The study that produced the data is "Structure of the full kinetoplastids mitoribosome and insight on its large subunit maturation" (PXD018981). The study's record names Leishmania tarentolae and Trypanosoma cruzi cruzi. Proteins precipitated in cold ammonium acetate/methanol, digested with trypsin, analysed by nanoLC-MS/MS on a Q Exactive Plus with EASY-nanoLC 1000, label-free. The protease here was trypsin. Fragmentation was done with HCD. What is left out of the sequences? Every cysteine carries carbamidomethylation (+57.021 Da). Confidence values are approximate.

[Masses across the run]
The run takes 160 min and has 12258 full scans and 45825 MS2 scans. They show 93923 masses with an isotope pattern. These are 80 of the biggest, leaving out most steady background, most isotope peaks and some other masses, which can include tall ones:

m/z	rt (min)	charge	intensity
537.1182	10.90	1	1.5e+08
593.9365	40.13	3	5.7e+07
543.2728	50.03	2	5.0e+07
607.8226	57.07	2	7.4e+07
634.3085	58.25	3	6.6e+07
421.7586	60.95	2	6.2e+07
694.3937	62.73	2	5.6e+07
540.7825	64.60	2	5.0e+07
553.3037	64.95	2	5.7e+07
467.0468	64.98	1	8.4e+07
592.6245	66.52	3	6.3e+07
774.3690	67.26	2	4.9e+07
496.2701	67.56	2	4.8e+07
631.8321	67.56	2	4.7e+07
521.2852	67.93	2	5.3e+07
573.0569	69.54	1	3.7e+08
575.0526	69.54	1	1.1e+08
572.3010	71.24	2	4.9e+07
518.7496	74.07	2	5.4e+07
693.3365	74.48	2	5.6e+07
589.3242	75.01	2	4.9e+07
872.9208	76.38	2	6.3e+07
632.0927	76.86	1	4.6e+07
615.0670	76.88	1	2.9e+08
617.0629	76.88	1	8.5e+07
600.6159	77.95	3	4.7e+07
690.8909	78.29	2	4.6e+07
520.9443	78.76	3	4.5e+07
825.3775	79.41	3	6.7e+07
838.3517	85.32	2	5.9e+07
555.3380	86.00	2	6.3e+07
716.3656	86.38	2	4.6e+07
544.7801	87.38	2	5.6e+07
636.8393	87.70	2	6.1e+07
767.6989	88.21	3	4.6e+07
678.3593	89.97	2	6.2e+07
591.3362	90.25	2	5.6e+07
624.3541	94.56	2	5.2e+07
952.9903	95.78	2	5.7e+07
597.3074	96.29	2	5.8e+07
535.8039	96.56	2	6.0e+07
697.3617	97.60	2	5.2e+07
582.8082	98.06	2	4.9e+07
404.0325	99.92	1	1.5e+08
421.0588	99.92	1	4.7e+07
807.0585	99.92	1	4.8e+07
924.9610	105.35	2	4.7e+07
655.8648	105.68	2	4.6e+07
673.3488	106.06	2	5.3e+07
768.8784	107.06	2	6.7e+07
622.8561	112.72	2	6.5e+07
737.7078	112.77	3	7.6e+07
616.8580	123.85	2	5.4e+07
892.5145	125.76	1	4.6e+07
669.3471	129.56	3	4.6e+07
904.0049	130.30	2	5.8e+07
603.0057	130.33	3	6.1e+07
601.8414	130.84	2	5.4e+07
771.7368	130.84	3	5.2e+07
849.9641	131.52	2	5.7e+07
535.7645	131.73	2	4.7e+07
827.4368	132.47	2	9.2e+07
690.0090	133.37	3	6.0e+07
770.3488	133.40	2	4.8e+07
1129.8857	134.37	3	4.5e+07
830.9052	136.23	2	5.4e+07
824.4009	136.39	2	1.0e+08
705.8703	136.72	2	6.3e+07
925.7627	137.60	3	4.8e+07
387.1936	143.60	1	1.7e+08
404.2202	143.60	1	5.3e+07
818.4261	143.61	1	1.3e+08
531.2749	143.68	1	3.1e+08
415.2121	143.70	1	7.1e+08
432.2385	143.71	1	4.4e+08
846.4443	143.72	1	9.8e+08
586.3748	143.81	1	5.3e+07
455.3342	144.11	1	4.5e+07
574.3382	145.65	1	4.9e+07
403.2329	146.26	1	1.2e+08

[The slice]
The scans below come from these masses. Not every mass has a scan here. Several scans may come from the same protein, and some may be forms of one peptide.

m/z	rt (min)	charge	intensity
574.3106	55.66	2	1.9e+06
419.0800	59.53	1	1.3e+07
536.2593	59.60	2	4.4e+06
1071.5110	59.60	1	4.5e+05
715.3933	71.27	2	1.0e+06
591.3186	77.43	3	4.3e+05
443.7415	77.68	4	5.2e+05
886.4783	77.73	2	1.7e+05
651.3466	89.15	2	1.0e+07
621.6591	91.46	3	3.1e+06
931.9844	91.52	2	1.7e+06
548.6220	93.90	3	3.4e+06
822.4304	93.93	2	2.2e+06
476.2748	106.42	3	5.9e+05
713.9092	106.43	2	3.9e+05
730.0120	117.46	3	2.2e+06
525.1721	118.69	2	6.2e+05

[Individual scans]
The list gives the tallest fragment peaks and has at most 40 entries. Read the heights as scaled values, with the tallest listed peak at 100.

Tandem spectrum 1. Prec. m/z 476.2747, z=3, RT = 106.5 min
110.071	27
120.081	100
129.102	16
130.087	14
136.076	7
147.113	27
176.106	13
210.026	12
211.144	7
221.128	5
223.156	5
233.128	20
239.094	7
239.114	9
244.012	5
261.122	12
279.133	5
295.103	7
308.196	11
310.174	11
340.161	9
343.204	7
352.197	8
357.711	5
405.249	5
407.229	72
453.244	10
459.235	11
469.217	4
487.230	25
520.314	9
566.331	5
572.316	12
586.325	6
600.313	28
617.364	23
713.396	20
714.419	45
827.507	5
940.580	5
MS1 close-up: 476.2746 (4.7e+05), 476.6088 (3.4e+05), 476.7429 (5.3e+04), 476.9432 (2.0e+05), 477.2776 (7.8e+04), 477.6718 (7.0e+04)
Leading candidate: FTTHILPPLPYK, 99%
Annotation: 110.071 = Imm-H | 120.081 = Imm-F | 129.102 = y1-H2O+ | 130.087 = y1-NH3+ | 136.076 = Imm-Y | 147.113 = y1+ | 211.144 = int LP | 221.128 = a2+ | 233.128 = int PY-CO | 239.114 = int TH | 261.122 = int PY | 308.196 = int LPP | 310.174 = y2+ | 340.161 = int TTH | 352.197 = int THI | 357.711 = y6++ | 405.249 = int PPLP | 407.229 = y3+ | 453.244 = int TTHI | 459.235 = a4+ | 469.217 = b4-H2O+ | 487.230 = b4+ | 520.314 = y4+ | 572.316 = a5+ | 600.313 = b5+ | 617.364 = y5+ | 713.396 = b6+ | 714.419 = y6+ | 827.507 = y7+ | 940.580 = y8+

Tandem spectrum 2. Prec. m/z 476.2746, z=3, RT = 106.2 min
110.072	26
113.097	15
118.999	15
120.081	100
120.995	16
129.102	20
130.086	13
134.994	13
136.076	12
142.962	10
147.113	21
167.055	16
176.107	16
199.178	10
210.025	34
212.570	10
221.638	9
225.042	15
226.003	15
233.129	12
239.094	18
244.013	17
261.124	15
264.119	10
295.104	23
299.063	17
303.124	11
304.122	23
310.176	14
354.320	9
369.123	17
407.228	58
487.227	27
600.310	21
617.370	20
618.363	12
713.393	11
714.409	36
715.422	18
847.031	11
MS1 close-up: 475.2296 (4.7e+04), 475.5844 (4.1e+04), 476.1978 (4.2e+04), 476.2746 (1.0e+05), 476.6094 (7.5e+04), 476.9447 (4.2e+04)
Same precursor as scan 1 and at about the same time. Shared peaks include that scan's b4+, b5+, b6+, y1+, y2+, y3+, y5+ and y6+.
Leading candidate: FTTHILPPLPYK, 99%
Annotation: 110.072 = Imm-H | 120.081 = Imm-F | 129.102 = y1-H2O+ | 130.086 = y1-NH3+ | 136.076 = Imm-Y | 147.113 = y1+ | 233.129 = int PY-CO | 261.124 = int PY | 310.176 = y2+ | 407.228 = y3+ | 487.227 = b4+ | 600.310 = b5+ | 617.370 = y5+ | 713.393 = b6+ | 714.409 = y6+

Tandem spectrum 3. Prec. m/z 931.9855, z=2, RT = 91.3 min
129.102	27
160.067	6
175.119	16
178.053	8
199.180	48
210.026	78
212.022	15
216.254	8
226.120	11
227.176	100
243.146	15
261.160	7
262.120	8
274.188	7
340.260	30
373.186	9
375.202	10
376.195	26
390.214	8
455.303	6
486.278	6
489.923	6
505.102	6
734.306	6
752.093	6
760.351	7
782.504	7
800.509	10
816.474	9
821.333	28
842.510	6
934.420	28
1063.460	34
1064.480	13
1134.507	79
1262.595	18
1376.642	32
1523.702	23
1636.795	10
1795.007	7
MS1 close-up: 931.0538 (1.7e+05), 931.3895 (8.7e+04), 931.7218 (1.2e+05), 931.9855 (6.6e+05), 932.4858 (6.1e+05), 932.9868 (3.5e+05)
Leading candidate: LIIFNKAELSNEDSNR, 99%
Annotation: 175.119 = y1+ | 199.180 = a2+ | 227.176 = b2+ | 243.146 = int NK | 261.160 = int IF | 262.120 = int FN | 340.260 = b3+ | 375.202 = int IFN | 376.195 = y3+ | 390.214 = int FNK | 734.306 = y6+ | 782.504 = b7-H2O+ | 800.509 = b7+ | 821.333 = y7+ | 934.420 = y8+ | 1063.460 = y9+ | 1134.507 = y10+ | 1262.595 = y11+ | 1376.642 = y12+ | 1523.702 = y13+ | 1636.795 = y14+

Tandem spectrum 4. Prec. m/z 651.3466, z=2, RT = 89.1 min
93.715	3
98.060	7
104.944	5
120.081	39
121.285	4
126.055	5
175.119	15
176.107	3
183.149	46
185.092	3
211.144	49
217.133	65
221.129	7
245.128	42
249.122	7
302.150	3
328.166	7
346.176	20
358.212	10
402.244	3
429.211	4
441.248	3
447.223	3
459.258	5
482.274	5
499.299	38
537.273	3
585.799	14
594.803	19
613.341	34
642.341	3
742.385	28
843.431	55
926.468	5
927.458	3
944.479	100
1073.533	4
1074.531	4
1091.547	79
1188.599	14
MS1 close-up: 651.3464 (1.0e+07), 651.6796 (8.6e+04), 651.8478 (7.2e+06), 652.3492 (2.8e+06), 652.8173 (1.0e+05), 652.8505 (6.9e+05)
Leading candidate: LPFTTENPNLR, 99%
Annotation: 120.081 = Imm-F | 175.119 = y1+ | 183.149 = a2+ | 211.144 = b2+ | 217.133 = int PF-CO | 221.129 = int FT-CO | 245.128 = int PF | 249.122 = int FT | 328.166 = int PFT-H2O | 346.176 = int PFT | 358.212 = b3+ | 402.244 = y3+ | 441.248 = b4-H2O+ | 447.223 = int PFTT | 459.258 = b4+ | 482.274 = y4-NH3+ | 499.299 = y4+ | 537.273 = y9-H2O++ | 585.799 = y10-H2O++ | 594.803 = y10++ | 613.341 = y5+ | 642.341 = prec-H2O++ | 742.385 = y6+ | 843.431 = y7+ | 926.468 = y8-H2O+ | 927.458 = y8-NH3+ | 944.479 = y8+ | 1073.533 = y9-H2O+ | 1074.531 = y9-NH3+ | 1091.547 = y9+ | 1188.599 = y10+

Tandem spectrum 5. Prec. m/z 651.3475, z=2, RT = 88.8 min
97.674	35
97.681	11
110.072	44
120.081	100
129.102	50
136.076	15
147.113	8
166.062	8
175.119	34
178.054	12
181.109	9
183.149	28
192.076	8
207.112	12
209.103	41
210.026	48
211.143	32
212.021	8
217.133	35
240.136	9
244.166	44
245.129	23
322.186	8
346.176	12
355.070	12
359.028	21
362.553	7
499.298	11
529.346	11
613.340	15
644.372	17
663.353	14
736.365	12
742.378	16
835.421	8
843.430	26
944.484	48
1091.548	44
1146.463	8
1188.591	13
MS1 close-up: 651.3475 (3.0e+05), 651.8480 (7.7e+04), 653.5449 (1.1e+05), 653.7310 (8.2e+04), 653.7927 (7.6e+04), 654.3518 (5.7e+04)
Same precursor as scan 4 and at about the same time. Recurring here: that scan's y1+, y4+, y5+, y6+, y7+, y8+, y9+ and y10+.
Leading candidate: LPFTTENPNLR, 99%
Annotation: 120.081 = Imm-F | 175.119 = y1+ | 183.149 = a2+ | 211.143 = b2+ | 346.176 = int PFT | 499.298 = y4+ | 613.340 = y5+ | 742.378 = y6+ | 843.430 = y7+ | 944.484 = y8+ | 1091.548 = y9+ | 1188.591 = y10+

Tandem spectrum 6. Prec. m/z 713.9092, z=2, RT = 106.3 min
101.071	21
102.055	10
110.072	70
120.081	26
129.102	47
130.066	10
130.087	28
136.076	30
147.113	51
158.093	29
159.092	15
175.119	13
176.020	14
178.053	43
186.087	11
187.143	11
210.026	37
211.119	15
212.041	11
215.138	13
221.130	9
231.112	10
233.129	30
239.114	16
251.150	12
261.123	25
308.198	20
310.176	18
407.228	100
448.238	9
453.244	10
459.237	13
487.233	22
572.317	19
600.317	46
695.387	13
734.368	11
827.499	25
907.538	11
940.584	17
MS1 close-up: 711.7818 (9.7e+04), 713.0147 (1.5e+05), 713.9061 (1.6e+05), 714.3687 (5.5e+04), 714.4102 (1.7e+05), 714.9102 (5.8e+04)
Same neutral mass as scan 1, at another charge and at about the same time. The peaks in common include scan 1's b4+, b5+, y1+, y2+, y3+, y7+ and y8+.
Leading candidate: FTTHILPPLPYK, 90%
Annotation: 110.072 = Imm-H | 120.081 = Imm-F | 129.102 = y1-H2O+ | 130.087 = y1-NH3+ | 136.076 = Imm-Y | 147.113 = y1+ | 211.119 = int TH-CO | 221.130 = a2+ | 231.112 = b2-H2O+ | 233.129 = int PY-CO | 239.114 = int TH | 251.150 = int HI | 261.123 = int PY | 308.198 = int LPP | 310.176 = y2+ | 407.228 = y3+ | 453.244 = int TTHI | 459.237 = a4+ | 487.233 = b4+ | 572.317 = a5+ | 600.317 = b5+ | 695.387 = b6-H2O+ | 827.499 = y7+ | 940.584 = y8+

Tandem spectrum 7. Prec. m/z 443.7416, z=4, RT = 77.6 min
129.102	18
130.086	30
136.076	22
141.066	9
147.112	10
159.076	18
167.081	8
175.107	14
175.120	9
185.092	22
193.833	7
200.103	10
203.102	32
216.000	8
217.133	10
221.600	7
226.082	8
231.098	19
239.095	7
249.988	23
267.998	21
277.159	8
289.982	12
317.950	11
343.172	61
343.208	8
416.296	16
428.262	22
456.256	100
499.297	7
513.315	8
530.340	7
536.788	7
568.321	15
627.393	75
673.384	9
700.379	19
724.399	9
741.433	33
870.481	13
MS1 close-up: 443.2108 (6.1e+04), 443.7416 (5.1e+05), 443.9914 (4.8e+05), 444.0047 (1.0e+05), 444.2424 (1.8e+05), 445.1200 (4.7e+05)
Leading candidate: DARLPFTTENPNLRK, 99%
Annotation: 129.102 = y1-H2O+ | 130.086 = y1-NH3+ | 147.112 = y1+ | 159.076 = a2+ | 175.107 = int TT-CO | 185.092 = int TT-H2O | 203.102 = int TT | 231.098 = int TE | 277.159 = b5++ | 343.172 = b3+ | 416.296 = y3+ | 428.262 = a4+ | 456.256 = b4+ | 513.315 = y4-NH3+ | 530.340 = y4+ | 536.788 = y9++ | 627.393 = y5+ | 700.379 = b6+ | 724.399 = y6-NH3+ | 741.433 = y6+ | 870.481 = y7+

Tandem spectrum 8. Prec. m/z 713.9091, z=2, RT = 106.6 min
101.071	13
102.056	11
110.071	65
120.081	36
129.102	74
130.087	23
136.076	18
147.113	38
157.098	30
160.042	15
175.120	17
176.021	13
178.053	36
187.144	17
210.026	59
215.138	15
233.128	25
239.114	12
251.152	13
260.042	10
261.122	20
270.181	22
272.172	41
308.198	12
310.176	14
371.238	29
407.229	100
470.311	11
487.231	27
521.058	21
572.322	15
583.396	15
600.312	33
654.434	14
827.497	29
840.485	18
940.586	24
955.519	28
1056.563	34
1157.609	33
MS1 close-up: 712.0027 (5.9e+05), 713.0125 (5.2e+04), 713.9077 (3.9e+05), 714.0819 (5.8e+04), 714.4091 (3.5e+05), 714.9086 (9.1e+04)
Same precursor as scan 6 and at about the same time. Recurring here: that scan's b4+, b5+, y1+, y2+, y3+, y7+ and y8+.
Leading candidate: FTTHILPPLPYK, 90%
Annotation: 110.071 = Imm-H | 120.081 = Imm-F | 129.102 = y1-H2O+ | 130.087 = y1-NH3+ | 136.076 = Imm-Y | 147.113 = y1+ | 308.198 = int LPP | 310.176 = y2+ | 407.229 = y3+ | 487.231 = b4+ | 572.322 = a5+ | 600.312 = b5+ | 827.497 = y7+ | 940.586 = y8+

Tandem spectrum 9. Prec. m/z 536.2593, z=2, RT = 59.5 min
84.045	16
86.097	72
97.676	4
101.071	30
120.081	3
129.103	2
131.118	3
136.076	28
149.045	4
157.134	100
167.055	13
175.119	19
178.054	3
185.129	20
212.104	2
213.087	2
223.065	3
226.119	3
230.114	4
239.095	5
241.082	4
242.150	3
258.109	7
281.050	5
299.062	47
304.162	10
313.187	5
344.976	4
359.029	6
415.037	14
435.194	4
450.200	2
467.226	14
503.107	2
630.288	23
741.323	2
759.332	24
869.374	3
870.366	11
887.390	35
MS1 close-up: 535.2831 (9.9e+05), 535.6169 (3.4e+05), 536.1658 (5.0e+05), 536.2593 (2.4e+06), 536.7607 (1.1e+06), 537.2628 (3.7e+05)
Leading candidate: AIQEYYER, 99%
Annotation: 84.045 = Imm-E-H2O | 86.097 = Imm-L/I | 101.071 = Imm-Q | 136.076 = Imm-Y | 157.134 = a2+ | 175.119 = y1+ | 185.129 = b2+ | 230.114 = int QE-CO | 242.150 = int IQ | 258.109 = int QE | 304.162 = y2+ | 313.187 = b3+ | 435.194 = y6-H2O++ | 450.200 = y3-NH3+ | 467.226 = y3+ | 630.288 = y4+ | 741.323 = y5-H2O+ | 759.332 = y5+ | 869.374 = y6-H2O+ | 870.366 = y6-NH3+ | 887.390 = y6+

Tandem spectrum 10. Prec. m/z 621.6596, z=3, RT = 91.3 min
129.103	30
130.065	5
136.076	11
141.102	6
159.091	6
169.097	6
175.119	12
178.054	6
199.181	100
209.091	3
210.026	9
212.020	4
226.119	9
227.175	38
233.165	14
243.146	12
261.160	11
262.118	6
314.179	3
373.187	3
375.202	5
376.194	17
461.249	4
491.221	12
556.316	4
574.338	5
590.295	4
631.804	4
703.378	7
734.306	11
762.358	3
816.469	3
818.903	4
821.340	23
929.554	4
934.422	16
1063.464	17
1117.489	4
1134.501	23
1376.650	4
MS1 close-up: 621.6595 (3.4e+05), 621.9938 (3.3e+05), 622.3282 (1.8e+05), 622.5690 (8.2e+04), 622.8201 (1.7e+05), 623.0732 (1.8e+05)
The same neutral mass as scan 3, at another charge and at about the same time. Recurring here: that scan's y1+, y3+, y6+, y7+, y8+, y9+, y10+ and y12+.
Leading candidate: LIIFNKAELSNEDSNR, 99%
Annotation: 175.119 = y1+ | 199.181 = a2+ | 227.175 = b2+ | 233.165 = int IF-CO | 243.146 = int NK | 261.160 = int IF | 262.118 = int FN | 375.202 = int IFN | 376.194 = y3+ | 461.249 = int FNKA | 491.221 = y4+ | 631.804 = y11++ | 734.306 = y6+ | 762.358 = y13++ | 818.903 = y14++ | 821.340 = y7+ | 929.554 = b8+ | 934.422 = y8+ | 1063.464 = y9+ | 1134.501 = y10+ | 1376.650 = y12+

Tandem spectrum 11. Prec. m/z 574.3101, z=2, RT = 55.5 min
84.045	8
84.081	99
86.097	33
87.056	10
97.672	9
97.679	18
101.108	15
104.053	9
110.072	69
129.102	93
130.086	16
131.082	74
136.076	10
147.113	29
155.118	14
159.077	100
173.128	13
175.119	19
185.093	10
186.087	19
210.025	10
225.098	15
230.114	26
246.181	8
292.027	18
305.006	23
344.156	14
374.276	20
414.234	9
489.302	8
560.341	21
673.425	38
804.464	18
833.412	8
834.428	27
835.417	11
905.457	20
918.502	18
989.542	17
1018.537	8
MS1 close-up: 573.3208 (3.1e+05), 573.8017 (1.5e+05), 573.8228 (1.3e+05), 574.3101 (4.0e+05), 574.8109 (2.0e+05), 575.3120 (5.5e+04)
Leading candidate: SAANMLADKVK, 99%
Annotation: 84.081 = Imm-K-NH3 | 86.097 = Imm-L/I | 87.056 = Imm-N | 101.108 = Imm-K | 104.053 = Imm-M | 129.102 = y1-H2O+ | 130.086 = y1-NH3+ | 131.082 = a2+ | 147.113 = y1+ | 159.077 = b2+ | 186.087 = int AN | 230.114 = b3+ | 246.181 = y2+ | 344.156 = b4+ | 374.276 = y3+ | 414.234 = int ADKV | 489.302 = y4+ | 560.341 = y5+ | 673.425 = y6+ | 804.464 = y7+ | 918.502 = y8+ | 989.542 = y9+

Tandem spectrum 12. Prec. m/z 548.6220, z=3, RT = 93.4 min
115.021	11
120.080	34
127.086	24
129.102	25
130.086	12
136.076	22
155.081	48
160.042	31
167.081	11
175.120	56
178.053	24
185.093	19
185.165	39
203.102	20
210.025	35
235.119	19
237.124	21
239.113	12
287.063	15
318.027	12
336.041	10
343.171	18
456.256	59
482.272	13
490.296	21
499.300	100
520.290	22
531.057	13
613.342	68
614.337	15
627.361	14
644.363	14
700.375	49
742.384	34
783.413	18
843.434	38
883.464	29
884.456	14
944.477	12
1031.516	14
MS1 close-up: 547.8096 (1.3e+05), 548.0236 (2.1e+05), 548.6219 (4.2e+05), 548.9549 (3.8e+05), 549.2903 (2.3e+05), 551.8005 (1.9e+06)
Compared with scan 7, the neutral mass is about 128.09 Da lighter. The peaks in common include scan 7's b3+, b4+ and b6+. Shifted by that mass: that scan's y5+ to 499.300 (y4+ here), y6+ to 613.342 (y5+ here), y7+ to 742.384 (y6+ here).
Leading candidate: DARLPFTTENPNLR, 99%
Annotation: 120.080 = Imm-F | 175.120 = y1+ | 185.093 = int TT-H2O | 203.102 = int TT | 343.171 = b3+ | 456.256 = b4+ | 482.272 = y4-NH3+ | 499.300 = y4+ | 613.342 = y5+ | 700.375 = b6+ | 742.384 = y6+ | 783.413 = b7-H2O+ | 843.434 = y7+ | 884.456 = b8-H2O+ | 944.477 = y8+ | 1031.516 = b9+

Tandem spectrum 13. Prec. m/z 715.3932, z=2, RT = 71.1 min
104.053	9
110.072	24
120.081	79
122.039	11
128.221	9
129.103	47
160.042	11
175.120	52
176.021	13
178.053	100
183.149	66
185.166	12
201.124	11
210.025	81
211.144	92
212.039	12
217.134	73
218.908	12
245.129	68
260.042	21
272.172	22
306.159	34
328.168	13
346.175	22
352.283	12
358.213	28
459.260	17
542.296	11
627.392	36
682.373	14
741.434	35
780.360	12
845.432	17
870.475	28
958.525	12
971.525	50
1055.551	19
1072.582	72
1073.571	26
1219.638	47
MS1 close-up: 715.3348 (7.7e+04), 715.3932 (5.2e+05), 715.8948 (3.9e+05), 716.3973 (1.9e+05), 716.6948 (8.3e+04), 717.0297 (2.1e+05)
Against scan 5, this peptide measures about 128.09 Da heavier. Shared peaks include that scan's b2+. Shifted by that mass: that scan's y4+ to 627.392 (y5+ here), y5+ to 741.434 (y6+ here), y6+ to 870.475 (y7+ here), y7+ to 971.525 (y8+ here), y8+ to 1072.582 (y9+ here).
Leading candidate: LPFTTENPNLRK, 99%
Annotation: 120.081 = Imm-F | 129.103 = y1-H2O+ | 183.149 = a2+ | 211.144 = b2+ | 217.134 = int PF-CO | 245.129 = int PF | 346.175 = int PFT | 358.213 = b3+ | 459.260 = b4+ | 542.296 = b5-H2O+ | 627.392 = y5+ | 741.434 = y6+ | 870.475 = y7+ | 971.525 = y8+ | 1055.551 = y9-NH3+ | 1072.582 = y9+ | 1219.638 = y10+

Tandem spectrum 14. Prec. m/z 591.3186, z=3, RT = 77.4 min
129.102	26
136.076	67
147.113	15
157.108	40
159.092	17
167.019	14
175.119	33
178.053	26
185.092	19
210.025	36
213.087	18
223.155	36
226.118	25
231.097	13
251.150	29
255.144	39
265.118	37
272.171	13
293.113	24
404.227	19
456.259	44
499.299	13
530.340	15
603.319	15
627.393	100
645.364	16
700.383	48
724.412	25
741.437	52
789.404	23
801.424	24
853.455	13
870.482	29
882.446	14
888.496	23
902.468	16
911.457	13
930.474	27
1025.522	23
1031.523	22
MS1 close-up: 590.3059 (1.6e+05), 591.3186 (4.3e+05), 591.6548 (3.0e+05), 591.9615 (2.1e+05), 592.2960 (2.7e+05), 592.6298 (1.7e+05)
Same neutral mass as scan 7, at another charge and at about the same time. The peaks in common include scan 7's b4+, b6+, y1+, y4+, y5+, y6+ and y7+.
Leading candidate: DARLPFTTENPNLRK, 99%
Annotation: 129.102 = y1-H2O+ | 147.113 = y1+ | 456.259 = b4+ | 530.340 = y4+ | 627.393 = y5+ | 700.383 = b6+ | 724.412 = y6-NH3+ | 741.437 = y6+ | 801.424 = b7+ | 853.455 = y7-NH3+ | 870.482 = y7+ | 902.468 = b8+ | 1031.523 = b9+

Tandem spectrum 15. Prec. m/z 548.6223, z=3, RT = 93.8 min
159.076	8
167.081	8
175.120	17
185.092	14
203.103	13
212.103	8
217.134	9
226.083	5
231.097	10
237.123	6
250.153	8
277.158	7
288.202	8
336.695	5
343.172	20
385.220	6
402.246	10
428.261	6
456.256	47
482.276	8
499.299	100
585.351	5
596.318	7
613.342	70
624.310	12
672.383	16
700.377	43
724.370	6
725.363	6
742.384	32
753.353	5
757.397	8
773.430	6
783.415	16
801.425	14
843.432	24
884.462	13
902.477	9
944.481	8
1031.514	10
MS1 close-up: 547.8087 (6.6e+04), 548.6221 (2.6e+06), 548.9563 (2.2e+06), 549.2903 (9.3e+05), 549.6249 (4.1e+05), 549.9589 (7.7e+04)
The same precursor as scan 12 and at about the same time. Shared peaks include scan 12's b6+, b9+, y1+, y4+, y5+, y6+, y7+ and y8+.
Leading candidate: DARLPFTTENPNLR, 99%
Annotation: 159.076 = a2+ | 175.120 = y1+ | 185.092 = int TT-H2O | 203.103 = int TT | 212.103 = int NP | 231.097 = int TE | 250.153 = y4++ | 277.158 = b5++ | 288.202 = y2+ | 343.172 = b3+ | 385.220 = y3-NH3+ | 402.246 = y3+ | 428.261 = a4+ | 456.256 = b4+ | 482.276 = y4-NH3+ | 499.299 = y4+ | 596.318 = y5-NH3+ | 613.342 = y5+ | 672.383 = a6+ | 700.377 = b6+ | 724.370 = y6-H2O+ | 725.363 = y6-NH3+ | 742.384 = y6+ | 773.430 = a7+ | 783.415 = b7-H2O+ | 801.425 = b7+ | 843.432 = y7+ | 884.462 = b8-H2O+ | 902.477 = b8+ | 944.481 = y8+ | 1031.514 = b9+

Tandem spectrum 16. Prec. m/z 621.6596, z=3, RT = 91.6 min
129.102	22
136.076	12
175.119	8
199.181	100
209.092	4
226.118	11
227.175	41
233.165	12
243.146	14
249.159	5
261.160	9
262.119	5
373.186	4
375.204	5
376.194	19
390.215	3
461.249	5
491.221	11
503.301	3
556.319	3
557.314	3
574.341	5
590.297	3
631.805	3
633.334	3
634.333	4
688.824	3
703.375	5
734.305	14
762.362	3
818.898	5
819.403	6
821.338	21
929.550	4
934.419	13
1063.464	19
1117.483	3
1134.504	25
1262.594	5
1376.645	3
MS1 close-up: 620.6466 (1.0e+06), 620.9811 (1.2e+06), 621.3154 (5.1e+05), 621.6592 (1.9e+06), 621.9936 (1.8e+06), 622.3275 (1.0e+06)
The same precursor as scan 10 and at about the same time. The peaks in common include that scan's y7+, y8+, y9+, y10+, y11++, y12+, y13++ and y14++.
Leading candidate: LIIFNKAELSNEDSNR, 99%
Annotation: 175.119 = y1+ | 199.181 = a2+ | 227.175 = b2+ | 233.165 = int IF-CO | 243.146 = int NK | 261.160 = int IF | 262.119 = int FN | 375.204 = int IFN | 376.194 = y3+ | 390.215 = int FNK | 461.249 = int FNKA | 491.221 = y4+ | 503.301 = int IFNK | 631.805 = y11++ | 688.824 = y12++ | 734.305 = y6+ | 762.362 = y13++ | 818.898 = y14++ | 819.403 = y14++ 13C | 821.338 = y7+ | 929.550 = b8+ | 934.419 = y8+ | 1063.464 = y9+ | 1117.483 = y10-NH3+ | 1134.504 = y10+ | 1262.594 = y11+ | 1376.645 = y12+

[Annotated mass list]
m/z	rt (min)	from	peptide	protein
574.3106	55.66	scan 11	SAANMLADKVK	G domain-containing protein (A0A640KTU8)
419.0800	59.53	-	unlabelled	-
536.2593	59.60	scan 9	AIQEYYER	G domain-containing protein (A0A640KTU8)
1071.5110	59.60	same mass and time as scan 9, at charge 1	AIQEYYER	G domain-containing protein (A0A640KTU8)
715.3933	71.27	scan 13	LPFTTENPNLRK	G domain-containing protein (A0A640KTU8)
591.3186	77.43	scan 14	DARLPFTTENPNLRK	G domain-containing protein (A0A640KTU8)
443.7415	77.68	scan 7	DARLPFTTENPNLRK	G domain-containing protein (A0A640KTU8)
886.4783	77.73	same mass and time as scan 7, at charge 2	DARLPFTTENPNLRK	G domain-containing protein (A0A640KTU8)
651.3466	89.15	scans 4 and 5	LPFTTENPNLR	G domain-containing protein (A0A640KTU8)
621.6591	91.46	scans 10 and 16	LIIFNKAELSNEDSNR	G domain-containing protein (A0A640KTU8)
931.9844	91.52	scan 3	LIIFNKAELSNEDSNR	G domain-containing protein (A0A640KTU8)
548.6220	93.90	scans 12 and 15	DARLPFTTENPNLR	G domain-containing protein (A0A640KTU8)
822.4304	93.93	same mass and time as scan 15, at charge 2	DARLPFTTENPNLR	G domain-containing protein (A0A640KTU8)
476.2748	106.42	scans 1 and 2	FTTHILPPLPYK	G domain-containing protein (A0A640KTU8)
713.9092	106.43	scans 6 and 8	FTTHILPPLPYK	G domain-containing protein (A0A640KTU8)
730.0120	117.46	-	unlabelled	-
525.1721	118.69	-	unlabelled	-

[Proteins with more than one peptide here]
- Scans 1, 2, 3, 4, 5, 6, 7, 8, 9, 10, 11, 12, 13, 14, 15 and 16: 8 peptides of G domain-containing protein (LtaPh_3551800, A0A640KTU8). These scans cover residues 60-70, 80-94, 102-125 and 149-160 of its 464 residues.